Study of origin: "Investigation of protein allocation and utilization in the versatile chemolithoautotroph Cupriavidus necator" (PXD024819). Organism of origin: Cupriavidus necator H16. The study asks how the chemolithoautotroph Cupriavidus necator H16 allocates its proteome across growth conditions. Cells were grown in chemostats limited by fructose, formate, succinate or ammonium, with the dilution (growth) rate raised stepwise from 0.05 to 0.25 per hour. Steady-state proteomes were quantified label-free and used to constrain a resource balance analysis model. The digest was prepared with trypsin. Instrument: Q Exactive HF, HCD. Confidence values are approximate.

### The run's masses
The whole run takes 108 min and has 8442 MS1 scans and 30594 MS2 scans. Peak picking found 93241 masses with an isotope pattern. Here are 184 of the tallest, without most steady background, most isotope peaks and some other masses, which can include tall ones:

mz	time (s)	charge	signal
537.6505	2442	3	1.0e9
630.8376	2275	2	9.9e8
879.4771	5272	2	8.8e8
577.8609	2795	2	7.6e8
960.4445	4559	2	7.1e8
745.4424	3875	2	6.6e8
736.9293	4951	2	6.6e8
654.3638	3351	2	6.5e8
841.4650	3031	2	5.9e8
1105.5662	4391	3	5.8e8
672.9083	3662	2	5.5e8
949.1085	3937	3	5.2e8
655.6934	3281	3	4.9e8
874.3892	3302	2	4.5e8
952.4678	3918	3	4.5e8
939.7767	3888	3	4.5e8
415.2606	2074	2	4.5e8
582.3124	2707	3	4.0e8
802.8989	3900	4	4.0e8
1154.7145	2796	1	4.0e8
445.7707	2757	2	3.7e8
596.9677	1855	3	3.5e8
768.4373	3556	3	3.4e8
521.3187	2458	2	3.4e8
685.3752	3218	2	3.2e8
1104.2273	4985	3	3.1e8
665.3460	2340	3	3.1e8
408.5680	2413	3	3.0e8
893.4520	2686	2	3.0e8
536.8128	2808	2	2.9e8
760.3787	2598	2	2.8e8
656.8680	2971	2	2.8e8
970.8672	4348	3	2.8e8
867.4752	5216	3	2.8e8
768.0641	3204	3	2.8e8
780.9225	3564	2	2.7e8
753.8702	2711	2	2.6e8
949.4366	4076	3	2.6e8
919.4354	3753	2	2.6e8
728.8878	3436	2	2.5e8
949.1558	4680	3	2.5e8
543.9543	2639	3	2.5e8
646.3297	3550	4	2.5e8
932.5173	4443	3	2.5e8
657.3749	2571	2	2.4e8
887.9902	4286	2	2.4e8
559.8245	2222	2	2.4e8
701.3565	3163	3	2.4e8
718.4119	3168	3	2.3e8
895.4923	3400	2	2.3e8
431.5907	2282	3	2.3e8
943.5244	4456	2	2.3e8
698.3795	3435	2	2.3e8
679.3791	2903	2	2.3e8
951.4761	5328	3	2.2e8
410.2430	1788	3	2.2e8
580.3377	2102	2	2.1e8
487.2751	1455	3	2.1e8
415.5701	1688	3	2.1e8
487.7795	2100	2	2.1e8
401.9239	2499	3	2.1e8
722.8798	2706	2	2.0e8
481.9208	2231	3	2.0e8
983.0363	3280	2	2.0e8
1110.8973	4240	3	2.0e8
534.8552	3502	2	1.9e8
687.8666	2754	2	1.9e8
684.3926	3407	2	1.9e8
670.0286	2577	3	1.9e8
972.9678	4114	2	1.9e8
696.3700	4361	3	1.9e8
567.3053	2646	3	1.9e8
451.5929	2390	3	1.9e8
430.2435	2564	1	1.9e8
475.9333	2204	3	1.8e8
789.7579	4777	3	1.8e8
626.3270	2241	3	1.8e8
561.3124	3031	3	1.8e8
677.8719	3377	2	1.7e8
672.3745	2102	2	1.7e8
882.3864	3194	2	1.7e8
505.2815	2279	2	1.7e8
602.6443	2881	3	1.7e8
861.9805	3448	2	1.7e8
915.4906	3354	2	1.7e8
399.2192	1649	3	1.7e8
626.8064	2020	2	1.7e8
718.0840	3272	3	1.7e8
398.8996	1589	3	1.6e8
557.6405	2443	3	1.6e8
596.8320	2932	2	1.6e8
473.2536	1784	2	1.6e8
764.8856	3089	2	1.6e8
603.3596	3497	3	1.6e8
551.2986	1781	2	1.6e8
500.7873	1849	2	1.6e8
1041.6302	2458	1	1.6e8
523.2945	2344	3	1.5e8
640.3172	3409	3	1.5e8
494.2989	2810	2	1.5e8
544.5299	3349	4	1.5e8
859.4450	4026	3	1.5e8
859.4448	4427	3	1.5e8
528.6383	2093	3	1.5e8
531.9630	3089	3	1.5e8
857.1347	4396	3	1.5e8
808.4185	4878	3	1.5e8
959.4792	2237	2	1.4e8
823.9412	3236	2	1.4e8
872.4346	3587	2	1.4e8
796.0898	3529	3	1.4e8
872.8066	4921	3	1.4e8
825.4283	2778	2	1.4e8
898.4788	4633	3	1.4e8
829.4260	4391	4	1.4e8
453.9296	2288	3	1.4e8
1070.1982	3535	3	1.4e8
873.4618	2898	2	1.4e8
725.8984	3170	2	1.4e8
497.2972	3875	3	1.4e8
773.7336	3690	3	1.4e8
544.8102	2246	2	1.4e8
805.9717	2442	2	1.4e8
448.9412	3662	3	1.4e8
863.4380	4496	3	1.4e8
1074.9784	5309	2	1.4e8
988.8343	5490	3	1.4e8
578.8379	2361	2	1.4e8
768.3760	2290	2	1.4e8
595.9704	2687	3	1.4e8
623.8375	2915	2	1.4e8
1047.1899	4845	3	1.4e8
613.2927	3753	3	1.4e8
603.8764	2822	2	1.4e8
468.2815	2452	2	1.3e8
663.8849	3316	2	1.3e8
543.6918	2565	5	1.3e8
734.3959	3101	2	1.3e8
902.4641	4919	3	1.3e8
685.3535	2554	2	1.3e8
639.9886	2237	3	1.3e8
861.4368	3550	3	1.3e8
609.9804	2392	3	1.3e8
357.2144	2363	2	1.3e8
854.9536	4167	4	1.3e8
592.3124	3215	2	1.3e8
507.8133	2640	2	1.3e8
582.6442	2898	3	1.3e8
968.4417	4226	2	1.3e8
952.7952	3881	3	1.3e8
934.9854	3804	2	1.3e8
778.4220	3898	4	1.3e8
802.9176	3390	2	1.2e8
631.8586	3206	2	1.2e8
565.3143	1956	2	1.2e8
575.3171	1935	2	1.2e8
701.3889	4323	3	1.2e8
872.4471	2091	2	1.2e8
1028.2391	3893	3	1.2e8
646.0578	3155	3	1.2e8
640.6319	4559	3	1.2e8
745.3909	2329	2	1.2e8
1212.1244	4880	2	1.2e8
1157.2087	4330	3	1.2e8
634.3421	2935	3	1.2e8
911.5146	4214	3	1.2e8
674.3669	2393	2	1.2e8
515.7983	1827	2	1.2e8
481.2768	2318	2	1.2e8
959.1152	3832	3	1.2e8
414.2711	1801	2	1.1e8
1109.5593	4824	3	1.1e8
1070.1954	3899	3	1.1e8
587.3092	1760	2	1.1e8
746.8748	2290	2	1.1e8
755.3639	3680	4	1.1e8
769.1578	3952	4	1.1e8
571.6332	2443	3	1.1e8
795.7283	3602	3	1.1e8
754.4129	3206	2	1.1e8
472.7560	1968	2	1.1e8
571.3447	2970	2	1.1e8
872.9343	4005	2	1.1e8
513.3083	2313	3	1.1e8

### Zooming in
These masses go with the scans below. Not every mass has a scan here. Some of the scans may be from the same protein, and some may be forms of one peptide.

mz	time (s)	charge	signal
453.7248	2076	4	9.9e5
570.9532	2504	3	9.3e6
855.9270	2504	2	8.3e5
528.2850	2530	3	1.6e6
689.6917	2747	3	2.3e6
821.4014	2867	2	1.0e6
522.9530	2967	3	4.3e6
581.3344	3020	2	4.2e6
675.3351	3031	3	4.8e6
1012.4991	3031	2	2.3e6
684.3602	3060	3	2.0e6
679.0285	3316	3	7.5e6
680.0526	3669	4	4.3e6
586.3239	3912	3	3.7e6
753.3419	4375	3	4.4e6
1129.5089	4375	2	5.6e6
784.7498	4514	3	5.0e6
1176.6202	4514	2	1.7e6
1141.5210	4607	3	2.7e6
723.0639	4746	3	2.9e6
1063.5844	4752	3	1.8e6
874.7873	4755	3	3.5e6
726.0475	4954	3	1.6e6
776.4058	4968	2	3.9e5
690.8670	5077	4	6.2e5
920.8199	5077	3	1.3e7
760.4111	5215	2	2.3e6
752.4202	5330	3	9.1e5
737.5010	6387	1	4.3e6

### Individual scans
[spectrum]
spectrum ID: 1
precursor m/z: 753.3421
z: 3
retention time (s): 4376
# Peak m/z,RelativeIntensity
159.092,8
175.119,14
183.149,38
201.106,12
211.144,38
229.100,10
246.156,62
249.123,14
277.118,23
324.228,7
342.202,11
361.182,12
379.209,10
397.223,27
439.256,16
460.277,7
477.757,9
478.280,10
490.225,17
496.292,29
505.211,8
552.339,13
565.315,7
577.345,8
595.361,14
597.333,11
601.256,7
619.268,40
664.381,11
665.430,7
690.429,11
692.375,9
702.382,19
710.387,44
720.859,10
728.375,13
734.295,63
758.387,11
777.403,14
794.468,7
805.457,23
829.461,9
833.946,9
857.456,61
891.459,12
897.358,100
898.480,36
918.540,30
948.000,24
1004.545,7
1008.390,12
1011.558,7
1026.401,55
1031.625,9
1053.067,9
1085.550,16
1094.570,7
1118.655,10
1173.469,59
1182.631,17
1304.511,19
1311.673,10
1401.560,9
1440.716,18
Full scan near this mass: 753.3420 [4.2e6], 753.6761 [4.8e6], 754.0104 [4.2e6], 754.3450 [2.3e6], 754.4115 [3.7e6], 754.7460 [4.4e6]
Identified fragments: 175.119 -> y1 +R, 246.156 -> y2 +A, 361.182 -> y3 +D, 490.225 -> y4 +E, 619.268 -> y5 +E, 734.295 -> y6 +D, 897.358 -> y7 +Y, 1026.401 -> y8 +E, 1173.469 -> y9 +F, 1304.511 -> y10 +M, 1401.560 -> y11 +P, 211.144 -> b2 +PL, 397.223 -> b3 +W, 496.292 -> b4 +V, 595.361 -> b5 +V, 710.387 -> b6 +D, 857.456 -> b7 +F, 1085.550 -> b9 +PM, 601.256 -> y5-H2O, 1008.390 -> y8-H2O, 379.209 -> b3-H2O, 478.280 -> b4-H2O, 577.345 -> b5-H2O, 692.375 -> b6-H2O, 183.149 -> a2, 829.461 -> a7, 201.106 -> PM-CO internal, 229.100 -> PM internal, 249.123 -> FE-CO internal, 277.118 -> FE internal, 505.211 -> PMFE internal, 159.092 -> immonium W
Proposed peptide: PLWVVDFPMFEYDEEDAR (confident)

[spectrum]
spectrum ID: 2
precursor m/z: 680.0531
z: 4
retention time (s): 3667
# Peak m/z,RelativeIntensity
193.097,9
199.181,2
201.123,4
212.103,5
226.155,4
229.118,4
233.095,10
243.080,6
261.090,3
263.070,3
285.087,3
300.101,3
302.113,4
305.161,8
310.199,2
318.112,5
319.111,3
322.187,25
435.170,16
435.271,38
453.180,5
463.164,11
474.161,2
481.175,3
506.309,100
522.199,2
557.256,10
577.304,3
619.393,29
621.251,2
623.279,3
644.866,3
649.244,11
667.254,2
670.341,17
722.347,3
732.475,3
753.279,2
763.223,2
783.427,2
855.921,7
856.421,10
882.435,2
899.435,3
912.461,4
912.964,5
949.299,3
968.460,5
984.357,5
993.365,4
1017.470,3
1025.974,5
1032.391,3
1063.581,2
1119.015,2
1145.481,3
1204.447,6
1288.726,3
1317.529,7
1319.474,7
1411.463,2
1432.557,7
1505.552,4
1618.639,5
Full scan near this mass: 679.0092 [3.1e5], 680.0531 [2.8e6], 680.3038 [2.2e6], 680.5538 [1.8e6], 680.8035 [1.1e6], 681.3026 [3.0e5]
Identified fragments: none made
Proposed peptide: no peptide assigned

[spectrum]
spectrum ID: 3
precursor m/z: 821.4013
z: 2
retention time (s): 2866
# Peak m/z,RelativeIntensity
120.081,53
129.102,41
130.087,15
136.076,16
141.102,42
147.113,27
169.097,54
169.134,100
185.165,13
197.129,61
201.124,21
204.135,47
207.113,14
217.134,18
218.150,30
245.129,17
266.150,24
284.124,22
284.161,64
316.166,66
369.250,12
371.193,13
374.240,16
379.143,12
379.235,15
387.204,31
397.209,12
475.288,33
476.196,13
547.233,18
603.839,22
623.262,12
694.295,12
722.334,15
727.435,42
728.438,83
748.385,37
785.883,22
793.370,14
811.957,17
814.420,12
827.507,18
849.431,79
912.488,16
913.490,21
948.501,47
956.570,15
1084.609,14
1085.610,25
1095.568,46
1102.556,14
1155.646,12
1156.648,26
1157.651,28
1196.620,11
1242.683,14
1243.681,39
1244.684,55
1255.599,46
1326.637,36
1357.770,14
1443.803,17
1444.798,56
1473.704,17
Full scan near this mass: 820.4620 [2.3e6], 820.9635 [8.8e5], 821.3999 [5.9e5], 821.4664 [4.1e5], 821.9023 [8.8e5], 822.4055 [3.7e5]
Identified fragments: 147.113 -> y1 +K, 204.135 -> y2 +G, 374.240 -> y4 +GI, 475.288 -> y5 +T, 748.385 -> y8 +GTD, 849.431 -> y9 +T, 948.501 -> y10 +V, 1095.568 -> y11 +F, 1255.599 -> y12 +C[Carbamidomethyl], 1326.637 -> y13 +A, 1473.704 -> y14 +F, 785.883 -> y15++ +P, 169.097 -> b2 +AP, 316.166 -> b3 +F, 387.204 -> b4 +A, 547.233 -> b5 +C[Carbamidomethyl], 694.295 -> b6 +F, 793.370 -> b7 +V, 129.102 -> y1-H2O, 130.087 -> y1-NH3, 141.102 -> a2, 201.124 -> VT internal, 217.134 -> PF-CO internal, 245.129 -> PF internal, 379.143 -> FAC[Carbamidomethyl] internal, 476.196 -> PFAC[Carbamidomethyl] internal, 623.262 -> PFAC[Carbamidomethyl]F internal, 722.334 -> PFAC[Carbamidomethyl]FV internal, 120.081 -> immonium F
Proposed peptide: APFAC[Carbamidomethyl]FVTGTDTGIGK (confident)

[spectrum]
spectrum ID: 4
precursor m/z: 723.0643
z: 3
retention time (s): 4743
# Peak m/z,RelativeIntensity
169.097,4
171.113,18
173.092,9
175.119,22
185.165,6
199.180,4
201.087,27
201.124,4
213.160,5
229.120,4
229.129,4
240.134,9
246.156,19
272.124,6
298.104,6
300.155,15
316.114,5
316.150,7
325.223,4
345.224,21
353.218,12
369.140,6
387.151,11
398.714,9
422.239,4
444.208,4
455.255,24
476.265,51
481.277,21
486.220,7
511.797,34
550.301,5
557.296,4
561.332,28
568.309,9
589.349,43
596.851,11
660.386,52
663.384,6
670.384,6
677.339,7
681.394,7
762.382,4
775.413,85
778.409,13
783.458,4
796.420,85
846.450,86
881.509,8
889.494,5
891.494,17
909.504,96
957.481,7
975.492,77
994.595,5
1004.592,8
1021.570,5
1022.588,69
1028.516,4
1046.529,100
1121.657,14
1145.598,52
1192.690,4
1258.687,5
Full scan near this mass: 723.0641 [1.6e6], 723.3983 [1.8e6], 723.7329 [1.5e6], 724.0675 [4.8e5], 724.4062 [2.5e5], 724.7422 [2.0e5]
Identified fragments: 175.119 -> y1 +R, 246.156 -> y2 +A, 345.224 -> y3 +V, 476.265 -> y4 +M, 589.349 -> y5 +I, 660.386 -> y6 +A, 775.413 -> y7 +D, 846.450 -> y8 +A, 975.492 -> y9 +E, 1046.529 -> y10 +A, 1145.598 -> y11 +V, 1258.687 -> y12 +I, 169.097 -> b2 +PA, 240.134 -> b3 +A, 353.218 -> b4 +I, 481.277 -> b5 +Q, 568.309 -> b6 +S, 681.394 -> b7 +L, 796.420 -> b8 +D, 909.504 -> b9 +L, 1022.588 -> b10 +I, 1121.657 -> b11 +V, 1192.690 -> b12 +A, 229.129 -> y2-NH3, 957.481 -> y9-H2O, 1028.516 -> y10-H2O, 550.301 -> b6-H2O, 663.384 -> b7-H2O, 778.409 -> b8-H2O, 891.494 -> b9-H2O, 325.223 -> a4, 881.509 -> a9, 994.595 -> a10, 171.113 -> VA internal, 173.092 -> AE-CO internal, 185.165 -> IV-CO internal, 201.087 -> AE internal, 201.124 -> SL internal, 213.160 -> IV internal, 229.120 -> LD internal, 272.124 -> AEA internal, 298.104 -> EAD-H2O internal, 300.155 -> VAE internal, 316.114 -> EAD internal, 316.150 -> SLD internal, 387.151 -> AEAD internal, 444.208 -> QSLD internal
Proposed peptide: PAAIQSLDLIVAEADAIMVAR (confident)

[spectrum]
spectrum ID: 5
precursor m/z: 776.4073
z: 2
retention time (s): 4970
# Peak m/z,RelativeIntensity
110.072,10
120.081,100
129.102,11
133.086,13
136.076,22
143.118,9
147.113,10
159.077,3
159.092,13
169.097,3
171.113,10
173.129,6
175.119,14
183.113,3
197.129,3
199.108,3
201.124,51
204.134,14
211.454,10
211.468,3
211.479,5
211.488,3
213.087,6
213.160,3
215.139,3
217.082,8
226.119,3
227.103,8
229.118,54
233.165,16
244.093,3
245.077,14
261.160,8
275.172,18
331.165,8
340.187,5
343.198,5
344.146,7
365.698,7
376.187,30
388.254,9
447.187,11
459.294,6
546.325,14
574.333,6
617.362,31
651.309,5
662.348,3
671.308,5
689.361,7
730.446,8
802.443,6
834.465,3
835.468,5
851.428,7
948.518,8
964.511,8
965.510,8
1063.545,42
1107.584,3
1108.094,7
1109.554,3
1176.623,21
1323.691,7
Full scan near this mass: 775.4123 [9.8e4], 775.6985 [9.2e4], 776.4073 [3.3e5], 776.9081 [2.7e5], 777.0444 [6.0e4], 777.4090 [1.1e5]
Identified fragments: 147.113 -> y1 +K, 204.134 -> y2 +G, 275.172 -> y3 +A, 388.254 -> y4 +I, 459.294 -> y5 +A, 546.325 -> y6 +S, 617.362 -> y7 +A, 730.446 -> y8 +I, 948.518 -> y9 +W[Dioxidation], 1063.545 -> y10 +D, 1176.623 -> y11 +L, 1323.691 -> y12 +F, 662.348 -> y12++, 229.118 -> b2 +DL, 376.187 -> b3 +F, 129.102 -> y1-H2O, 201.124 -> a2, 159.077 -> AS internal, 233.165 -> LF-CO internal, 261.160 -> LF internal, 343.198 -> IASA internal, 447.187 -> LDW[Dioxidation] internal, 120.081 -> immonium F, 159.092 -> immonium W
Proposed peptide: DLFLDW[Dioxidation]IASAIAGK (fairly confident)

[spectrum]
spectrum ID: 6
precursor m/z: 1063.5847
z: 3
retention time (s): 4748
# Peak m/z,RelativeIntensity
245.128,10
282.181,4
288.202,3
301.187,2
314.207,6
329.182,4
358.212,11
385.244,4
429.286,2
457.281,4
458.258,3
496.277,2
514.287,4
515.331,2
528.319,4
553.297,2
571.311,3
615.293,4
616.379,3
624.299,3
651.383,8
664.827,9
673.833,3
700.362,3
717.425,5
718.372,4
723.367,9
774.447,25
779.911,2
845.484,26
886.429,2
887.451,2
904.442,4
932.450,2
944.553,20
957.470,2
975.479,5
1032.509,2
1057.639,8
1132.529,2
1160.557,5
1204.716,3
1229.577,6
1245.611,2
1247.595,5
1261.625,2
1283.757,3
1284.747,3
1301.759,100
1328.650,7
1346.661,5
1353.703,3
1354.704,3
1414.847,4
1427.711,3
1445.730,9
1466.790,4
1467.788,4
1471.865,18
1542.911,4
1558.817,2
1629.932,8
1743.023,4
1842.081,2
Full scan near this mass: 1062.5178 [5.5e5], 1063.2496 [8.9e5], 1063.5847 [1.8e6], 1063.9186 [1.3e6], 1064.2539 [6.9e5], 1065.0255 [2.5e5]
Identified fragments: 288.202 -> y2 +LR, 515.331 -> y4 +NL, 616.379 -> y5 +T, 717.425 -> y6 +T, 774.447 -> y7 +G, 845.484 -> y8 +A, 944.553 -> y9 +V, 1057.639 -> y10 +L, 1204.716 -> y11 +F, 1301.759 -> y12 +P, 651.383 -> y12++, 1414.847 -> y13 +L, 1471.865 -> y14 +G, 1542.911 -> y15 +A, 1629.932 -> y16 +S, 1743.023 -> y17 +I, 1842.081 -> y18 +V, 314.207 -> b3 +TVL, 385.244 -> b4 +A, 514.287 -> b5 +E, 571.311 -> b6 +G, 718.372 -> b7 +F, 904.442 -> b9 +GE, 975.479 -> b10 +A, 1032.509 -> b11 +G, 1160.557 -> b12 +Q, 1247.595 -> b13 +S, 1346.661 -> b14 +V, 1445.730 -> b15 +V, 1558.817 -> b16 +I, 1283.757 -> y12-H2O, 496.277 -> b5-H2O, 553.297 -> b6-H2O, 700.362 -> b7-H2O, 886.429 -> b9-H2O, 957.470 -> b10-H2O, 1229.577 -> b13-H2O, 1328.650 -> b14-H2O, 1427.711 -> b15-H2O, 245.128 -> PF internal, 329.182 -> TNL internal, 358.212 -> LPF internal, 457.281 -> PFLV internal, 528.319 -> PFLVA internal
Proposed peptide: TVLAEGFGEAGQSVVISAGLPFLVAGTTNLLR selected as M+1 (confident)

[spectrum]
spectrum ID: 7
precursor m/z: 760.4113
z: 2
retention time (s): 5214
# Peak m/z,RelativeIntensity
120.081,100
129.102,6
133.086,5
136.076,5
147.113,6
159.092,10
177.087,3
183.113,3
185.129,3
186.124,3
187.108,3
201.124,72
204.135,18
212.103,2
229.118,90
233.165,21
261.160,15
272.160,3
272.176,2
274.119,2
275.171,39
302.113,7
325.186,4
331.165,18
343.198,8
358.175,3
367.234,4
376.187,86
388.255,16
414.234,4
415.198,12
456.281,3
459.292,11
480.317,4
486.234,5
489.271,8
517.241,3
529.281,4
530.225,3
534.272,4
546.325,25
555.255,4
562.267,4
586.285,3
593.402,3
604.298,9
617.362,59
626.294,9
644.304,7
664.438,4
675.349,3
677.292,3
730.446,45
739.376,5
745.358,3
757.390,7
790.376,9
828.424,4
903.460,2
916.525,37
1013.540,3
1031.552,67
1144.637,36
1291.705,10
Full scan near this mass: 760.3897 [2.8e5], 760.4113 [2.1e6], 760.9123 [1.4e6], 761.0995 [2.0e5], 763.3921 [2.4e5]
Relative to scan 5, the neutral mass is about 31.99 Da lighter. Recurring here: that scan's y1, y2, y3, y4, y5, y6, y7 and y8. Shifted by that mass: scan 5's y9 to 916.525, y10 to 1031.552, y11 to 1144.637, y12 to 1291.705.
Identified fragments: 147.113 -> y1 +K, 204.135 -> y2 +G, 275.171 -> y3 +A, 388.255 -> y4 +I, 459.292 -> y5 +A, 546.325 -> y6 +S, 617.362 -> y7 +A, 730.446 -> y8 +I, 916.525 -> y9 +W, 1031.552 -> y10 +D, 1144.637 -> y11 +L, 1291.705 -> y12 +F, 229.118 -> b2 +DL, 376.187 -> b3 +F, 489.271 -> b4 +L, 604.298 -> b5 +D, 790.376 -> b6 +W, 903.460 -> b7 +I, 129.102 -> y1-H2O, 186.124 -> y2-H2O, 187.108 -> y2-NH3, 1013.540 -> y10-H2O, 358.175 -> b3-H2O, 586.285 -> b5-H2O, 201.124 -> a2, 185.129 -> IA internal, 233.165 -> LF-CO internal, 261.160 -> LF internal, 272.160 -> IAS internal, 274.119 -> DW-CO internal, 302.113 -> DW internal, 343.198 -> IASA internal, 415.198 -> LDW internal, 486.234 -> DWIA internal, 562.267 -> FLDW internal, 120.081 -> immonium F, 159.092 -> immonium W
Proposed peptide: DLFLDWIASAIAGK (confident)

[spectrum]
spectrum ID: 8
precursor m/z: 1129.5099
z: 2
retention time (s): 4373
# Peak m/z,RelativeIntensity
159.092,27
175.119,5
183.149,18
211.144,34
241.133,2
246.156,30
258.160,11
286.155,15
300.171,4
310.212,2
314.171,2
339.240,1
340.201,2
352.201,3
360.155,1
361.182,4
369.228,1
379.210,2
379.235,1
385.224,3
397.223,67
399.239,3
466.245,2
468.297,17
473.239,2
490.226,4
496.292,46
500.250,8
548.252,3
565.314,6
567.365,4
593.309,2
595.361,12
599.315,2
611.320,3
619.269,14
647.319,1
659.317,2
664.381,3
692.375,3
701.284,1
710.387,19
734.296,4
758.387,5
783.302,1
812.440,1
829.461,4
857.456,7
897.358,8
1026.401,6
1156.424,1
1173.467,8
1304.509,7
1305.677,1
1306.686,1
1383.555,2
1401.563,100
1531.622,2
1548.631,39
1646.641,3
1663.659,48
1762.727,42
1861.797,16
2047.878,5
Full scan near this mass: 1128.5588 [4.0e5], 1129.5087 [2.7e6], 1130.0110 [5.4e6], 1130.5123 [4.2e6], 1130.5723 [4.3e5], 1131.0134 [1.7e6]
The same neutral mass as scan 1, at another charge and at about the same time. Shared peaks include that scan's y4, y5, y6, y7, y8, y9, y10 and y11.
Identified fragments: 175.119 -> y1 +R, 246.156 -> y2 +A, 361.182 -> y3 +D, 490.226 -> y4 +E, 619.269 -> y5 +E, 734.296 -> y6 +D, 897.358 -> y7 +Y, 1026.401 -> y8 +E, 1173.467 -> y9 +F, 1304.509 -> y10 +M, 1401.563 -> y11 +P, 701.284 -> y11++, 1548.631 -> y12 +F, 1663.659 -> y13 +D, 1762.727 -> y14 +V, 1861.797 -> y15 +V, 2047.878 -> y16 +W, 211.144 -> b2 +PL, 397.223 -> b3 +W, 496.292 -> b4 +V, 595.361 -> b5 +V, 710.387 -> b6 +D, 857.456 -> b7 +F, 1383.555 -> y11-H2O, 1646.641 -> y13-NH3, 379.210 -> b3-H2O, 692.375 -> b6-H2O, 183.149 -> a2, 369.228 -> a3, 468.297 -> a4, 567.365 -> a5, 829.461 -> a7, 258.160 -> WV-CO internal, 286.155 -> WV internal, 300.171 -> LW internal, 314.171 -> VVD internal, 360.155 -> DFP internal, 385.224 -> WVV internal, 399.239 -> LWV internal, 500.250 -> WVVD internal, 783.302 -> PMFEYD internal, 159.092 -> immonium W
Proposed peptide: PLWVVDFPMFEYDEEDAR (confident)

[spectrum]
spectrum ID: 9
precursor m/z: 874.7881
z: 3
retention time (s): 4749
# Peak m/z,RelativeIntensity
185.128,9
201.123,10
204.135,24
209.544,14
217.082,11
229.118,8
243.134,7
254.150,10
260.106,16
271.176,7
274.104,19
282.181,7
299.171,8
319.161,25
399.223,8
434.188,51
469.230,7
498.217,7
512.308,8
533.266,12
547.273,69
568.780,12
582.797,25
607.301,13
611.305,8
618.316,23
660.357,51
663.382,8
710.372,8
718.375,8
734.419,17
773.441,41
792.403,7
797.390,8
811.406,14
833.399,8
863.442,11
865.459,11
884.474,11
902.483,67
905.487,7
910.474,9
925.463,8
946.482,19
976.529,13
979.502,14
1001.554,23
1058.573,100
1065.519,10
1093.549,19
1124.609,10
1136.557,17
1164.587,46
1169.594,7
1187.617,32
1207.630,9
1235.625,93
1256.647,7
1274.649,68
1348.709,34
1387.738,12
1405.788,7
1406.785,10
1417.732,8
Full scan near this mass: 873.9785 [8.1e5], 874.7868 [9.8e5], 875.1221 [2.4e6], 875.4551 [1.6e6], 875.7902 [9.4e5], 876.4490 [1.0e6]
Identified fragments: 204.135 -> y2 +GK, 319.161 -> y3 +D, 434.188 -> y4 +D, 547.273 -> y5 +L, 660.357 -> y6 +L, 773.441 -> y7 +L, 902.483 -> y8 +E, 1001.554 -> y9 +V, 1058.573 -> y10 +G, 1187.617 -> y11 +E, 1274.649 -> y12 +S, 1387.738 -> y13 +L, 260.106 -> b2 +VC[Carbamidomethyl], 607.301 -> b5 +LPH, 833.399 -> b7 +PE, 946.482 -> b8 +I, 1093.549 -> b9 +F, 1164.587 -> b10 +A, 582.797 -> b10++, 1235.625 -> b11 +A, 618.316 -> b11++, 1348.709 -> b12 +L, 718.375 -> b13++ +S, 811.406 -> b15++ +EG, 925.463 -> b17++ +VE, 884.474 -> y8-H2O, 1256.647 -> y12-H2O, 1417.732 -> b13-H2O, 1207.630 -> a11, 185.128 -> AL internal, 201.123 -> LS internal, 217.082 -> SE internal, 229.118 -> VE internal, 243.134 -> EI internal, 274.104 -> SEG internal, 399.223 -> GVEL internal
Proposed peptide: VC[Carbamidomethyl]LPHPEIFAALSEGVELLLDDGK (confident)

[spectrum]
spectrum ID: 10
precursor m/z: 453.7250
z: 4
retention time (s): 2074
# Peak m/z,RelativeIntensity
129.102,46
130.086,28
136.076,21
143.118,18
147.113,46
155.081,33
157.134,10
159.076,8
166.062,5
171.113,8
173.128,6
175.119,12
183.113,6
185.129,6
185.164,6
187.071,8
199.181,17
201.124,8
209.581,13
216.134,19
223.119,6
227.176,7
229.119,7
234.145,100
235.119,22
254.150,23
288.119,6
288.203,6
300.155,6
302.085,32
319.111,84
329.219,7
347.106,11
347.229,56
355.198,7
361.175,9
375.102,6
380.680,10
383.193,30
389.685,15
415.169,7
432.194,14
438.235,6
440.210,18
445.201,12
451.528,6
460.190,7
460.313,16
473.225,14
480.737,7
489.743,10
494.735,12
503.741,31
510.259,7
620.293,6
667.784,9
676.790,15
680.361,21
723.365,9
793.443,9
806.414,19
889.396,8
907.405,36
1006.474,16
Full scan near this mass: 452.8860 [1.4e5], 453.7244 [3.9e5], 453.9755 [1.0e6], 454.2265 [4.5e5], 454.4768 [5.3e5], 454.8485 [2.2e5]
Identified fragments: none made
Proposed peptide: none found

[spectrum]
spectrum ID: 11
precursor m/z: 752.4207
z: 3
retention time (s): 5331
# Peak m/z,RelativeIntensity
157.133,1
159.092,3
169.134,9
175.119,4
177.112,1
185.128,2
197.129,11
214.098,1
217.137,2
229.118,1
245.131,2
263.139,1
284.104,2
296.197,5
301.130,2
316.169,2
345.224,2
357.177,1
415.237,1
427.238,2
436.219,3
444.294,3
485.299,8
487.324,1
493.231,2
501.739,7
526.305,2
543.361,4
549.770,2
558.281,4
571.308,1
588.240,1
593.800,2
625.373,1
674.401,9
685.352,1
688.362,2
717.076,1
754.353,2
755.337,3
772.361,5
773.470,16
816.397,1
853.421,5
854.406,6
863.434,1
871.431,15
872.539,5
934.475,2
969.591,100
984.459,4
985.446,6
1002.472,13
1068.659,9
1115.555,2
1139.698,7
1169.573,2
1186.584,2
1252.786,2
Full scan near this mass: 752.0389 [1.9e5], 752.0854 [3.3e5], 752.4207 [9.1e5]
Identified fragments: 175.119 -> y1 +R, 345.224 -> y3 +GI, 444.294 -> y4 +V, 543.361 -> y5 +V, 674.401 -> y6 +M, 773.470 -> y7 +V, 872.539 -> y8 +V, 969.591 -> y9 +P, 485.299 -> y9++, 1068.659 -> y10 +V, 1139.698 -> y11 +A, 1252.786 -> y12 +L, 301.130 -> b2 +WN, 588.240 -> b5 +TAD, 772.361 -> b7 +LA, 871.431 -> b8 +V, 1002.472 -> b9 +M, 1115.555 -> b10 +L, 1186.584 -> b11 +A, 284.104 -> b2-NH3, 754.353 -> b7-H2O, 755.337 -> b7-NH3, 853.421 -> b8-H2O, 854.406 -> b8-NH3, 984.459 -> b9-H2O, 985.446 -> b9-NH3, 1169.573 -> b11-NH3, 157.133 -> LA-CO internal, 169.134 -> VP-CO internal, 185.128 -> LA internal, 197.129 -> VP internal, 217.137 -> ML-CO internal, 229.118 -> DL internal, 245.131 -> ML internal, 296.197 -> VPV internal, 316.169 -> MLA internal, 415.237 -> LAVM internal, 427.238 -> PVVM internal, 526.305 -> PVVMV internal, 625.373 -> PVVMVV internal, 159.092 -> immonium W
Proposed peptide: WNTADLAVMLAVPVVMVVGIR selected as M+1 (confident)

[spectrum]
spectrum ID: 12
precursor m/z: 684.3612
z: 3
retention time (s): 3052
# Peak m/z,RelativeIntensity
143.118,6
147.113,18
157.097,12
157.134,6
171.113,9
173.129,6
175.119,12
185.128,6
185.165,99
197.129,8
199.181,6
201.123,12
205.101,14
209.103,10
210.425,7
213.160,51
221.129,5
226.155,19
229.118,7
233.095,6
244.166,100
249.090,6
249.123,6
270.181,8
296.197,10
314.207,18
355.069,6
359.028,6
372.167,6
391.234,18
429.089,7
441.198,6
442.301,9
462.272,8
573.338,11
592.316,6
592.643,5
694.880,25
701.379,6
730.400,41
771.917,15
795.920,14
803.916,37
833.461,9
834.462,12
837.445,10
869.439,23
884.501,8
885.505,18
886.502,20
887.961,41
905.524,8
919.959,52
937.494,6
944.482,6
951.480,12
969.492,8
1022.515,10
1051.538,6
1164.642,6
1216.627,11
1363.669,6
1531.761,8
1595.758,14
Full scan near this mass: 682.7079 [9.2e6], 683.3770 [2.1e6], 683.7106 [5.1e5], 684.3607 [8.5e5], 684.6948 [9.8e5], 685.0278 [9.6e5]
Identified fragments: 147.113 -> y1 +K, 244.166 -> y2 +P, 391.234 -> y3 +F, 462.272 -> y4 +A, 573.338 -> y10++, 694.880 -> y13++ +GAD, 730.400 -> y14++ +A, 803.916 -> y15++ +M[Oxidation], 869.439 -> y16++ +M, 919.959 -> y17++ +T, 969.492 -> y18++ +V, 213.160 -> b2 +IV, 314.207 -> b3 +T, 226.155 -> y2-H2O, 771.917 -> y15-CH4SO++, 887.961 -> y17-CH4SO++, 937.494 -> y18-CH4SO++, 296.197 -> b3-H2O, 185.165 -> a2, 157.134 -> IA-CO internal, 173.129 -> VT-CO internal, 185.128 -> IA internal, 201.123 -> VT internal, 205.101 -> TM-CO internal, 233.095 -> TM internal
Proposed peptide: IVTMM[Oxidation]AGADSIRDVIAFPK (leaning) or IVTM[Oxidation]MAGADSIRDVIAFPK (doubtful)

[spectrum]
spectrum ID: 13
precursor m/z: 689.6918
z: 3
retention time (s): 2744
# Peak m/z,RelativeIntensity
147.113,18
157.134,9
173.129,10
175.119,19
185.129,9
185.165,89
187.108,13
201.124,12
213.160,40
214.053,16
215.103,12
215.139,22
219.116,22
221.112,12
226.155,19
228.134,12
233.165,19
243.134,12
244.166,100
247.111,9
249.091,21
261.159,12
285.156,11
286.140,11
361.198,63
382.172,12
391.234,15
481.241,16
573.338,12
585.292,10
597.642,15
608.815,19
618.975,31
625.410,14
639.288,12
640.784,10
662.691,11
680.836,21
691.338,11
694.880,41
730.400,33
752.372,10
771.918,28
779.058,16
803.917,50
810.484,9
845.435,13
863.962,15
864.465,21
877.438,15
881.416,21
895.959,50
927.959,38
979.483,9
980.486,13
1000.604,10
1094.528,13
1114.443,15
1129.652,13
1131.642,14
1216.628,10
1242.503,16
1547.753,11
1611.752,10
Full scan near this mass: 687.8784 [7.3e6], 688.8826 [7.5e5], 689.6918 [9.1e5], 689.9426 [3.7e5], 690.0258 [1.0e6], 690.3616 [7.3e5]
Identified fragments: 147.113 -> y1 +K, 244.166 -> y2 +P, 391.234 -> y3 +F, 573.338 -> y10++, 694.880 -> y13++ +GAD, 730.400 -> y14++ +A, 803.917 -> y15++ +M[Oxidation], 877.438 -> y16++ +M[Oxidation], 585.292 -> y16+++, 927.959 -> y17++ +T, 618.975 -> y17+++, 213.160 -> b2 +IV, 226.155 -> y2-H2O, 771.918 -> y15-CH4SO++, 845.435 -> y16-CH4SO++, 895.959 -> y17-CH4SO++, 185.165 -> a2
Proposed peptide: IVTM[Oxidation]M[Oxidation]AGADSIRDVIAFPK (confident)

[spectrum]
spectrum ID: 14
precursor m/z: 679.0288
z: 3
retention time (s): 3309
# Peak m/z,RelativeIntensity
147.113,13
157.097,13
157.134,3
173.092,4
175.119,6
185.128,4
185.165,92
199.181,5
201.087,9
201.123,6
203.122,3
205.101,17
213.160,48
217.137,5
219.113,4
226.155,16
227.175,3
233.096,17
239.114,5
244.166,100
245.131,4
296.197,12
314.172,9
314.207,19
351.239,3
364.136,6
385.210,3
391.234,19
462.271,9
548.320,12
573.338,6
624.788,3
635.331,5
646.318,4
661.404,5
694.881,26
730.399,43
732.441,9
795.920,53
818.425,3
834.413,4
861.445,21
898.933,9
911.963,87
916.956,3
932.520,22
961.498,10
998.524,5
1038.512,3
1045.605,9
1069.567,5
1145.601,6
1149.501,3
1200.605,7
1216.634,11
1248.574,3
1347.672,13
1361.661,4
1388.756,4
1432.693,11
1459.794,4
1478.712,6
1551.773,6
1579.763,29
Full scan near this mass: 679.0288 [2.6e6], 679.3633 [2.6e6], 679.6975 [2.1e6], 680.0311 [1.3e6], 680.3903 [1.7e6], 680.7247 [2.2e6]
Compared with scan 13, the neutral mass is about 31.99 Da lighter. The peaks in common include that scan's b2, y1, y2, y3, y10++, y13++ and y14++. Shifted by that mass, divided by the ion's charge: that scan's y16++ to 861.445, y17++ to 911.963.
Identified fragments: 147.113 -> y1 +K, 244.166 -> y2 +P, 391.234 -> y3 +F, 462.271 -> y4 +A, 573.338 -> y10++, 1388.756 -> y13 +GAD, 694.881 -> y13++, 1459.794 -> y14 +A, 730.399 -> y14++, 795.920 -> y15++ +M, 861.445 -> y16++ +M, 911.963 -> y17++ +T, 961.498 -> y18++ +V, 213.160 -> b2 +IV, 314.207 -> b3 +T, 1361.661 -> b13, 226.155 -> y2-H2O, 296.197 -> b3-H2O, 185.165 -> a2, 157.134 -> IA-CO internal, 185.128 -> IA internal, 201.123 -> VT internal, 205.101 -> TM-CO internal, 219.113 -> AF internal, 233.096 -> TM internal, 245.131 -> FP internal, 364.136 -> TMM internal
Proposed peptide: IVTMMAGADSIRDVIAFPK (confident)
Apparently also in the isolation window: AEILAEALPYIR [z=2] - 175.119 -> y1, 201.087 -> b2, 314.172 -> b3, 548.320 -> y4, 661.404 -> y5, 732.441 -> y6, 932.520 -> y8, 1045.605 -> y9

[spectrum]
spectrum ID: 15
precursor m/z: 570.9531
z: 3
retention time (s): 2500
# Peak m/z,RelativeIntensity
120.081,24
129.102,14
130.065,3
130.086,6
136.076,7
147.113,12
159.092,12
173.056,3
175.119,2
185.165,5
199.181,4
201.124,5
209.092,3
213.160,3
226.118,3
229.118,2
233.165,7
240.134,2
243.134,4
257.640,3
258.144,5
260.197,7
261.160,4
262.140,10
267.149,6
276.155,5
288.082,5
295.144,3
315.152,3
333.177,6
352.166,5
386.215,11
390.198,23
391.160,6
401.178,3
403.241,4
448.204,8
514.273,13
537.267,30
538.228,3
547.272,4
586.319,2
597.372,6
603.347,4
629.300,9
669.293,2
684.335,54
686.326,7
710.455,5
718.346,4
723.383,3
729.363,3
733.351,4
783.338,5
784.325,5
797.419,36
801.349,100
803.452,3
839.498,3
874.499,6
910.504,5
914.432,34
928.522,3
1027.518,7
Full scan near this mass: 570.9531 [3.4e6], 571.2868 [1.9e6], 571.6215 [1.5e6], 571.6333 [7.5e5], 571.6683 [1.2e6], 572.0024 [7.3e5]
Identified fragments: 147.113 -> y1 +K, 262.140 -> y2 +D, 333.177 -> y3 +A, 390.198 -> y4 +G, 537.267 -> y5 +F, 684.335 -> y6 +F, 797.419 -> y7 +I, 910.504 -> y8 +I, 386.215 -> b4, 514.273 -> b5 +Q, 257.640 -> b5++, 629.300 -> b6 +D, 315.152 -> b6++, 686.326 -> b7 +G, 801.349 -> b8 +D, 401.178 -> b8++, 914.432 -> b9 +I, 1027.518 -> b10 +I, 129.102 -> y1-H2O, 130.086 -> y1-NH3, 718.346 -> y14-H2O++, 669.293 -> b7-NH3, 783.338 -> b8-H2O, 784.325 -> b8-NH3, 173.056 -> DG internal, 201.124 -> DI-CO internal, 229.118 -> DI internal, 233.165 -> IF-CO internal, 261.160 -> IF internal, 267.149 -> FF-CO internal, 288.082 -> DGD internal, 295.144 -> FF internal, 352.166 -> FFG internal, 391.160 -> FGAD internal, 120.081 -> immonium F
Proposed peptide: RTGAQDGDIIFFGADK (confident)
Apparently also in the isolation window: KGVVVNIEATVQSIQK [z=3] - 597.372 -> b6, 603.347 -> y5, 710.455 -> b7, 839.498 -> b8, 874.499 -> y8

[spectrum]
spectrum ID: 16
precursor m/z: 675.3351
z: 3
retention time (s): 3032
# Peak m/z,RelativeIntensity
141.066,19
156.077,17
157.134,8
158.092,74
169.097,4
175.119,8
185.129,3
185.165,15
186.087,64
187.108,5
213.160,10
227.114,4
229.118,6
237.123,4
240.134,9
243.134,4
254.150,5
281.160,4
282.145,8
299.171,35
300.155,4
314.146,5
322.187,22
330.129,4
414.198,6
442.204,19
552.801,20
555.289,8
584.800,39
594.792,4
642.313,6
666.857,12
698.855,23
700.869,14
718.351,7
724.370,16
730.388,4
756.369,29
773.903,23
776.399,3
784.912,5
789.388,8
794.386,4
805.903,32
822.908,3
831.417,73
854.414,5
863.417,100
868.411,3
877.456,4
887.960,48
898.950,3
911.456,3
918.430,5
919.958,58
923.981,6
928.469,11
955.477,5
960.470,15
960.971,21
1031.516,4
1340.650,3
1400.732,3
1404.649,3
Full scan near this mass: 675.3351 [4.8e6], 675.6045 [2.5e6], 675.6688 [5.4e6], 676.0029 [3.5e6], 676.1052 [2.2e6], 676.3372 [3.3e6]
Identified fragments: 175.119 -> y1 +R, 322.187 -> y2 +F, 794.386 -> y6, 584.800 -> y9++ +ARF, 642.313 -> y10++ +D, 698.855 -> y11++ +L, 756.369 -> y12++ +D, 805.903 -> y13++ +V, 863.417 -> y14++ +D, 919.958 -> y15++ +I, 955.477 -> y16++ +A, 186.087 -> b2 +NA, 299.171 -> b3 +I, 414.198 -> b4 +D, 730.388 -> y6-CH4SO, 877.456 -> y7-CH4SO, 552.801 -> y9-CH4SO++, 666.857 -> y11-CH4SO++, 724.370 -> y12-CH4SO++, 773.903 -> y13-CH4SO++, 831.417 -> y14-CH4SO++, 854.414 -> y14-H2O++, 887.960 -> y15-CH4SO++, 281.160 -> b3-H2O, 282.145 -> b3-NH3, 158.092 -> a2, 157.134 -> AI-CO internal, 185.129 -> AI internal, 229.118 -> ID internal, 300.155 -> AID internal, 330.129 -> DVD internal
Proposed peptide: NAIDVDLDARFPVM[Oxidation]EFR (confident)

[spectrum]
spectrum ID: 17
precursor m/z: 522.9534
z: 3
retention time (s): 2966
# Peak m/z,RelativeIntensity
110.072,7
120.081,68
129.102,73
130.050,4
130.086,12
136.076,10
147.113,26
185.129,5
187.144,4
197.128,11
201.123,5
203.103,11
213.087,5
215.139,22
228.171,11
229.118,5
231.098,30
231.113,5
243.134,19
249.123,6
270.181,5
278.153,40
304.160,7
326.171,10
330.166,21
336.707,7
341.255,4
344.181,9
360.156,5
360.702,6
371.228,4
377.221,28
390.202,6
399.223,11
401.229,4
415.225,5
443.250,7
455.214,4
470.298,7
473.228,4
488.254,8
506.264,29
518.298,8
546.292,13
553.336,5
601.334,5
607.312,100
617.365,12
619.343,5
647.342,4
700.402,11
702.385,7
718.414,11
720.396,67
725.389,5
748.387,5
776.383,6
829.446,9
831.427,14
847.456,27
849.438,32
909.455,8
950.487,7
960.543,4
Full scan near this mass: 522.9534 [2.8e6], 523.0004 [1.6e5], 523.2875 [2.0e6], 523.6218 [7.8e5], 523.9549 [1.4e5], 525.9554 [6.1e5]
Identified fragments: 147.113 -> y1 +K, 278.153 -> y2 +M, 377.221 -> y3 +V, 506.264 -> y4 +E, 607.312 -> y5 +T, 304.160 -> y5++, 720.396 -> y6 +L, 360.702 -> y6++, 849.438 -> y7 +E, 950.487 -> y8 +T, 228.171 -> b2 +VK, 341.255 -> b3 +L, 470.298 -> b4 +E, 617.365 -> b5 +F, 718.414 -> b6 +T, 847.456 -> b7 +E, 960.543 -> b8 +L, 129.102 -> y1-H2O, 130.086 -> y1-NH3, 488.254 -> y4-H2O, 702.385 -> y6-H2O, 831.427 -> y7-H2O, 725.389 -> y12-H2O++, 700.402 -> b6-H2O, 829.446 -> b7-H2O, 415.225 -> b7-H2O++, 187.144 -> LT-CO internal, 197.128 -> LT-H2O internal, 201.123 -> EV-CO internal, 203.103 -> TE-CO internal, 213.087 -> TE-H2O internal, 215.139 -> LT internal, 229.118 -> EV internal, 231.098 -> TE internal, 231.113 -> FT-H2O internal, 243.134 -> LE internal, 249.123 -> FT internal, 326.171 -> TEL-H2O internal, 330.166 -> TEV internal, 344.181 -> TEL internal, 360.156 -> EVM internal, 371.228 -> KLE internal, 390.202 -> LEF internal, 443.250 -> LTEV internal, 473.228 -> ELTE internal, 518.298 -> KLEF internal, 120.081 -> immonium F
Proposed peptide: VKLEFTELTEVMK (confident)

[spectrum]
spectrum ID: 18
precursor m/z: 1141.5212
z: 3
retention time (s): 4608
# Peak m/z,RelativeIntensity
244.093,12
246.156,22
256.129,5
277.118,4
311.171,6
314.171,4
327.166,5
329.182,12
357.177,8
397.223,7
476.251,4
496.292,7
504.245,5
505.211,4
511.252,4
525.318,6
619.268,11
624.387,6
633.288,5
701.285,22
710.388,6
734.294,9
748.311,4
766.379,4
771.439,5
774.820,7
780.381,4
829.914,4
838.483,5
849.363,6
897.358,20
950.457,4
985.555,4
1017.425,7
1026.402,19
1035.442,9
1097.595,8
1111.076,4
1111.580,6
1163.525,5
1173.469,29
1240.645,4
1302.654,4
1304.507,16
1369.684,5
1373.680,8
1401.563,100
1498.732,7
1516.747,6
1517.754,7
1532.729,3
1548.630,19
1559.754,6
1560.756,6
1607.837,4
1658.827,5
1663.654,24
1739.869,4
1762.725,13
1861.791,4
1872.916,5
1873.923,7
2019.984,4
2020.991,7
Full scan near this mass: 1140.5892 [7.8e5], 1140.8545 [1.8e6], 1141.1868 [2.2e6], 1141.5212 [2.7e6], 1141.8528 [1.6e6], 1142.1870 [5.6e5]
Identified fragments: 246.156 -> y2 +AR, 619.268 -> y5 +EED, 734.294 -> y6 +D, 897.358 -> y7 +Y, 1026.402 -> y8 +E, 1173.469 -> y9 +F, 1304.507 -> y10 +M, 1401.563 -> y11 +P, 701.285 -> y11++, 1548.630 -> y12 +F, 774.820 -> y12++, 1663.654 -> y13 +D, 1762.725 -> y14 +V, 1861.791 -> y15 +V, 244.093 -> b3 +AN[Deamidated]G, 357.177 -> b4 +L, 504.245 -> b5 +F, 633.288 -> b6 +E, 748.311 -> b7 +D, 849.363 -> b8 +T, 1035.442 -> b9 +W, 1373.680 -> b12 +KPL, 1559.754 -> b13 +W, 780.381 -> b13++, 1658.827 -> b14 +V, 829.914 -> b14++, 1872.916 -> b16 +VD, 2019.984 -> b17 +F, 1017.425 -> b9-H2O, 1739.869 -> b15-H2O, 329.182 -> a4, 476.251 -> a5, 277.118 -> FE internal, 314.171 -> VVD internal, 397.223 -> PLW internal, 496.292 -> PLWV internal, 505.211 -> PMFE internal, 525.318 -> WKPL internal, 710.388 -> PLWVVD internal, 1560.756 -> b13 M+1, 1873.923 -> b16 M+1, 2020.991 -> b17 M+1
Proposed peptide: AN[Deamidated]GLFEDTWKPLWVVDFPMFEYDEEDAR selected as M+2 (fairly confident)

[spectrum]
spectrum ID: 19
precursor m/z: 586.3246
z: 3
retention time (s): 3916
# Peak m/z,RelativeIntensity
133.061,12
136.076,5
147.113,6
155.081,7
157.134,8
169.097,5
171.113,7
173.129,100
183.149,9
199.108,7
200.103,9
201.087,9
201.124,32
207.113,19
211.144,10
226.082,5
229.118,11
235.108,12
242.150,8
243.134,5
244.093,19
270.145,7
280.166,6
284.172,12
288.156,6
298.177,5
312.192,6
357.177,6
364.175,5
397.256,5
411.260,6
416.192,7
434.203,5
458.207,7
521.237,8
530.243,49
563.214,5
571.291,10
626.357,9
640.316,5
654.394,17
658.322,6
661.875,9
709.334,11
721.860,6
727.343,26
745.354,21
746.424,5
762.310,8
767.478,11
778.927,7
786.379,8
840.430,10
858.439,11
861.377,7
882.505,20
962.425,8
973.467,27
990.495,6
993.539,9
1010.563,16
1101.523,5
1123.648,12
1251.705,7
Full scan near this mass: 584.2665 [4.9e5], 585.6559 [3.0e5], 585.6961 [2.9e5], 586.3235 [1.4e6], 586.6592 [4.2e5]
Identified fragments: 147.113 -> y1 +K, 284.172 -> y2 +H, 397.256 -> y3 +L, 654.394 -> y6 +GSL, 767.478 -> y7 +L, 882.505 -> y8 +D, 1010.563 -> y9 +Q, 1123.648 -> y10 +L, 1251.705 -> y12 +GA, 626.357 -> y12++, 661.875 -> y13++ +A, 778.927 -> y15++ +SF, 201.124 -> b2 +SL, 288.156 -> b3 +S, 990.495 -> b10, 993.539 -> y9-NH3, 270.145 -> b3-H2O, 858.439 -> b9-NH3, 973.467 -> b10-NH3, 173.129 -> a2, 171.113 -> LG internal, 200.103 -> AGA internal, 207.113 -> SF-CO internal, 229.118 -> DL internal, 235.108 -> SF internal, 242.150 -> LQ internal, 244.093 -> QD internal, 357.177 -> LQD internal
Proposed peptide: SLSFAGALQDLGSLLHK (confident)

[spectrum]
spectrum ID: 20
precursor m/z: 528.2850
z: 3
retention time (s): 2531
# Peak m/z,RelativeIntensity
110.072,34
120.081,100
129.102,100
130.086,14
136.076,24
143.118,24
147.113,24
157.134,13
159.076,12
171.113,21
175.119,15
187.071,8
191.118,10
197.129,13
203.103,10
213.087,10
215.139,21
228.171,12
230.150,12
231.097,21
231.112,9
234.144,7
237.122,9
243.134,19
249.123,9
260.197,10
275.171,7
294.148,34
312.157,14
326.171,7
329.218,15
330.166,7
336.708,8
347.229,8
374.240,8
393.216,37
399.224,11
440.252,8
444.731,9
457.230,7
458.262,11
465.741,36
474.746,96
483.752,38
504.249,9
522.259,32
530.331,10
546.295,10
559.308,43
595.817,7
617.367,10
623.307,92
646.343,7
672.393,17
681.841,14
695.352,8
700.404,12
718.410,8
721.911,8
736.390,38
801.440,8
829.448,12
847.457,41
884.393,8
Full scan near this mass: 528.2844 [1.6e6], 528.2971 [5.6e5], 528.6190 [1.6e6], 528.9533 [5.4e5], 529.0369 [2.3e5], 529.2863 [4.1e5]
Compared with scan 17, the neutral mass is about 15.99 Da heavier. Recurring here: scan 17's b2, b5, b6, b7 and y1. Shifted by that mass, divided by the ion's charge: scan 17's y2 to 294.148, y3 to 393.216, y4 to 522.259, y5 to 623.307, y5++ to 312.157.
Identified fragments: 147.113 -> y1 +K, 294.148 -> y2 +M[Oxidation], 393.216 -> y3 +V, 522.259 -> y4 +E, 623.307 -> y5 +T, 312.157 -> y5++, 736.390 -> y6 +L, 228.171 -> b2 +VK, 617.367 -> b5 +LEF, 718.410 -> b6 +T, 847.457 -> b7 +E, 595.817 -> b10++ +LTE, 129.102 -> y1-H2O, 130.086 -> y1-NH3, 230.150 -> y2-CH4SO, 329.218 -> y3-CH4SO, 458.262 -> y4-CH4SO, 504.249 -> y4-H2O, 559.308 -> y5-CH4SO, 672.393 -> y6-CH4SO, 801.440 -> y7-CH4SO, 700.404 -> b6-H2O, 829.448 -> b7-H2O, 197.129 -> LT-H2O internal, 203.103 -> TE-CO internal, 213.087 -> TE-H2O internal, 215.139 -> LT internal, 231.097 -> TE internal, 231.112 -> FT-H2O internal, 243.134 -> LE internal, 249.123 -> FT internal, 330.166 -> TEV internal, 120.081 -> immonium F
Proposed peptide: VKLEFTELTEVM[Oxidation]K (confident)

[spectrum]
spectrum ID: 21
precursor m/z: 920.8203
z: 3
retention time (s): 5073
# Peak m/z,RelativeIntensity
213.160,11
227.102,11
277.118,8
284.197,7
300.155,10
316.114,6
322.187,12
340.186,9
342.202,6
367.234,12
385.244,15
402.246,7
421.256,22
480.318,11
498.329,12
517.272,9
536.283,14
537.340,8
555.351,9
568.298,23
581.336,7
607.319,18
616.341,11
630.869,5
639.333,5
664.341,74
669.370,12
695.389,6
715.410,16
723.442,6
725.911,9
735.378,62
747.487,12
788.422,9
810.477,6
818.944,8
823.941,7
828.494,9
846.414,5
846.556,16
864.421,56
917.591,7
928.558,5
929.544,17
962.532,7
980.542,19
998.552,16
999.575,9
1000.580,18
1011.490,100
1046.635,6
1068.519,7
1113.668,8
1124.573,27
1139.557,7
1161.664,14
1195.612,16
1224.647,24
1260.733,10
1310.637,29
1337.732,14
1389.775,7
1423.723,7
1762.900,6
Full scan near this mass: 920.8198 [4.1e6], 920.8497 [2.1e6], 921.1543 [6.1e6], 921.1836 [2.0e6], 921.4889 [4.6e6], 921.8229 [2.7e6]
Identified fragments: 322.187 -> y2 +FR, 421.256 -> y3 +V, 536.283 -> y4 +D, 607.319 -> y5 +A, 664.341 -> y6 +G, 735.378 -> y7 +A, 864.421 -> y8 +E, 1011.490 -> y9 +F, 1124.573 -> y10 +L, 1195.612 -> y11 +A, 1310.637 -> y12 +D, 1423.723 -> y13 +I, 1762.900 -> y16 +PEL, 213.160 -> b2 +IV, 284.197 -> b3 +A, 385.244 -> b4 +T, 498.329 -> b5 +L, 555.351 -> b6 +G, 723.442 -> b8 +PA, 810.477 -> b9 +S, 998.552 -> b11 +ST, 1224.647 -> b13 +PE, 1337.732 -> b14 +L, 846.414 -> y8-H2O, 367.234 -> b4-H2O, 480.318 -> b5-H2O, 537.340 -> b6-H2O, 980.542 -> b11-H2O, 227.102 -> PE internal, 277.118 -> FE internal, 300.155 -> IDA internal, 340.186 -> PEL internal, 342.202 -> LID internal, 568.298 -> PELID internal, 639.333 -> PELIDA internal
Proposed peptide: IVATLGPASSTPELIDALFEAGADVFR (confident)

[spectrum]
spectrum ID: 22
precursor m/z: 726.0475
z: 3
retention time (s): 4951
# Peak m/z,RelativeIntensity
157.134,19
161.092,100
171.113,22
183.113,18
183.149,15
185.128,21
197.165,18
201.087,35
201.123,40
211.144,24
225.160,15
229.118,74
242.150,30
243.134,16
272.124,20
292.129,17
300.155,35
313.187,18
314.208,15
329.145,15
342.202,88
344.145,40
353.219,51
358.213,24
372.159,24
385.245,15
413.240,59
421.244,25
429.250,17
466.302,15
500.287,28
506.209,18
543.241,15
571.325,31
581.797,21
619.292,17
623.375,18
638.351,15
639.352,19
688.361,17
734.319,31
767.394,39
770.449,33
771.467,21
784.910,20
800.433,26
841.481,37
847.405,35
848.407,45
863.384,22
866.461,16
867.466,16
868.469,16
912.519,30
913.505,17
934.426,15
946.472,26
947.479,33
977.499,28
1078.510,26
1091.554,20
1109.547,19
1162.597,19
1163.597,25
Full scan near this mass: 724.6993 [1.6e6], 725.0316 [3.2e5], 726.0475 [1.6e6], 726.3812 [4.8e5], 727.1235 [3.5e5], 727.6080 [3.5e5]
Identified fragments: 161.092 -> y2 +AA, 229.118 -> b2 +LD, 342.202 -> b3 +L, 413.240 -> b4 +A, 623.375 -> b6 +PL, 770.449 -> b7 +F, 841.481 -> b8 +A, 912.519 -> b9 +A, 313.187 -> y4-H2O, 946.472 -> y10-H2O, 201.123 -> a2, 314.208 -> a3, 385.245 -> a4, 242.150 -> AGL internal, 272.124 -> AEA internal, 300.155 -> DLA internal, 329.145 -> QAE internal, 358.213 -> PLF internal, 429.250 -> APLF internal, 500.287 -> PLFAA internal, 571.325 -> PLFAAA internal
Proposed peptide: LDLAPLFAAATQYQAEAAGLAA (fairly confident)

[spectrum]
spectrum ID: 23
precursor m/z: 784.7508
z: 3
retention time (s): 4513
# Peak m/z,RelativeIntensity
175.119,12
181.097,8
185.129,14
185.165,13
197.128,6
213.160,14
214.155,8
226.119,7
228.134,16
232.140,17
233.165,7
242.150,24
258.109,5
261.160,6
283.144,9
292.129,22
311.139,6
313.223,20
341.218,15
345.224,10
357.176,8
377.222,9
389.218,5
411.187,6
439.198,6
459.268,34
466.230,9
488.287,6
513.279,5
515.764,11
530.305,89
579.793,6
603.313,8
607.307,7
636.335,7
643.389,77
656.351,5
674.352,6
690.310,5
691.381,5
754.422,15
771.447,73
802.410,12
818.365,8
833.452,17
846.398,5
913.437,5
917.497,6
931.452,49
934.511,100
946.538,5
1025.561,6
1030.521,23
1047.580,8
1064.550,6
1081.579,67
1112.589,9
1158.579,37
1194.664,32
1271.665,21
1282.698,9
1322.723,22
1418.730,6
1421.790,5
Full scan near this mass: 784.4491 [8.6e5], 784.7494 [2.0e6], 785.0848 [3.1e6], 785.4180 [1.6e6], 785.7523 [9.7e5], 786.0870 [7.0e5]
Identified fragments: 175.119 -> y1 +R, 232.140 -> y2 +G, 345.224 -> y3 +L, 459.268 -> y4 +N, 530.305 -> y5 +A, 643.389 -> y6 +I, 771.447 -> y7 +Q, 934.511 -> y8 +Y, 1081.579 -> y9 +F, 1194.664 -> y10 +L, 1322.723 -> y11 +Q, 1421.790 -> y12 +V, 185.129 -> b2 +LA, 242.150 -> b3 +G, 341.218 -> b4 +V, 488.287 -> b5 +F, 603.313 -> b6 +D, 674.352 -> b7 +A, 802.410 -> b8 +Q, 931.452 -> b9 +E, 1030.521 -> b10 +V, 1158.579 -> b11 +Q, 1271.665 -> b12 +L, 1418.730 -> b13 +F, 513.279 -> y5-NH3, 754.422 -> y7-NH3, 1064.550 -> y9-NH3, 913.437 -> b9-H2O, 214.155 -> a3, 313.223 -> a4, 228.134 -> VQ internal, 233.165 -> LF-CO internal, 258.109 -> QE internal, 261.160 -> LF internal, 283.144 -> FY-CO internal, 292.129 -> YQ internal, 311.139 -> FY internal, 357.176 -> QEV internal, 389.218 -> QLF internal, 439.198 -> FYQ internal
Proposed peptide: LAGVFDAQEVQLFYQIANLGR (confident)

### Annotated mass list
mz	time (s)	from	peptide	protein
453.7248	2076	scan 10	unassigned	-
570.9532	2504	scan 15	RTGAQDGDIIFFGADK	aspS
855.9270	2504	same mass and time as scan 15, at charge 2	RTGAQDGDIIFFGADK	aspS
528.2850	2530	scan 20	VKLEFTELTEVM[Oxidation]K	aspS
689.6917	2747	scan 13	IVTM[Oxidation]M[Oxidation]AGADSIRDVIAFPK	aspS
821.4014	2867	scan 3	APFAC[Carbamidomethyl]FVTGTDTGIGK	bioD
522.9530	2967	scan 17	VKLEFTELTEVMK	aspS
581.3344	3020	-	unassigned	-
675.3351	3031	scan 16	NAIDVDLDARFPVM[Oxidation]EFR	aspS
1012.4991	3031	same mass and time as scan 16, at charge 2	NAIDVDLDARFPVM[Oxidation]EFR	aspS
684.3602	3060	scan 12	IVTMM[Oxidation]AGADSIRDVIAFPK (site uncertain)	aspS
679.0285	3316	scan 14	IVTMMAGADSIRDVIAFPK	aspS
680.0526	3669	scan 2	unassigned	-
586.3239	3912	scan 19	SLSFAGALQDLGSLLHK	dnaX
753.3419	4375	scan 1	PLWVVDFPMFEYDEEDAR	aspS
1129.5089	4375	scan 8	PLWVVDFPMFEYDEEDAR	aspS
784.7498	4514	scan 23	LAGVFDAQEVQLFYQIANLGR	dnaX
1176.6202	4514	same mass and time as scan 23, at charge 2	LAGVFDAQEVQLFYQIANLGR	dnaX
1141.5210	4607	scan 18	AN[Deamidated]GLFEDTWKPLWVVDFPMFEYDEEDAR selected as M+2	aspS
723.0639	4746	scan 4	PAAIQSLDLIVAEADAIMVAR	pyk3
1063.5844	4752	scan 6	TVLAEGFGEAGQSVVISAGLPFLVAGTTNLLR selected as M+1	pyk3
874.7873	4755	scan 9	VC[Carbamidomethyl]LPHPEIFAALSEGVELLLDDGK	pyk3
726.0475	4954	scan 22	LDLAPLFAAATQYQAEAAGLAA	bioD
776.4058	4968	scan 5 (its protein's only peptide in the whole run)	DLFLDW[Dioxidation]IASAIAGK	prpD2 (rests on one peptide)
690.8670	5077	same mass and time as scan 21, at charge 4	IVATLGPASSTPELIDALFEAGADVFR	pyk3
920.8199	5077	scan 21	IVATLGPASSTPELIDALFEAGADVFR	pyk3
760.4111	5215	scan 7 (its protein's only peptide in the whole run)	DLFLDWIASAIAGK	prpD2 (rests on one peptide)
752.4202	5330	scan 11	WNTADLAVMLAVPVVMVVGIR selected as M+1	bioD
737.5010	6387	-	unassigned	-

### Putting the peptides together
- Scans 1, 8, 12, 13, 14, 15, 16, 17, 18 and 20: 6 peptides of Aspartate--tRNA(Asp/Asn) ligase (aspS, Q0KEG8). These scans cover residues 262-278, 293-305, 388-403, 426-453 and 548-566 of its 602 residues.
- Scans 3, 11 and 22: 3 peptides of ATP-dependent dethiobiotin synthetase BioD (bioD, Q0KF87). These scans cover residues 5-20, 136-156 and 224-245 of its 245 residues.
- Scans 4, 6, 9 and 21: 4 peptides of Pyruvate kinase (pyk3, Q0K2M2). These scans cover residues 9-35, 108-131, 222-242 and 436-467 of its 472 residues.
- Scans 19 and 23: 2 peptides of DNA polymerase III subunit gamma/tau (dnaX, Q0K937). These scans cover residues 304-320 and 344-364 of its 784 residues.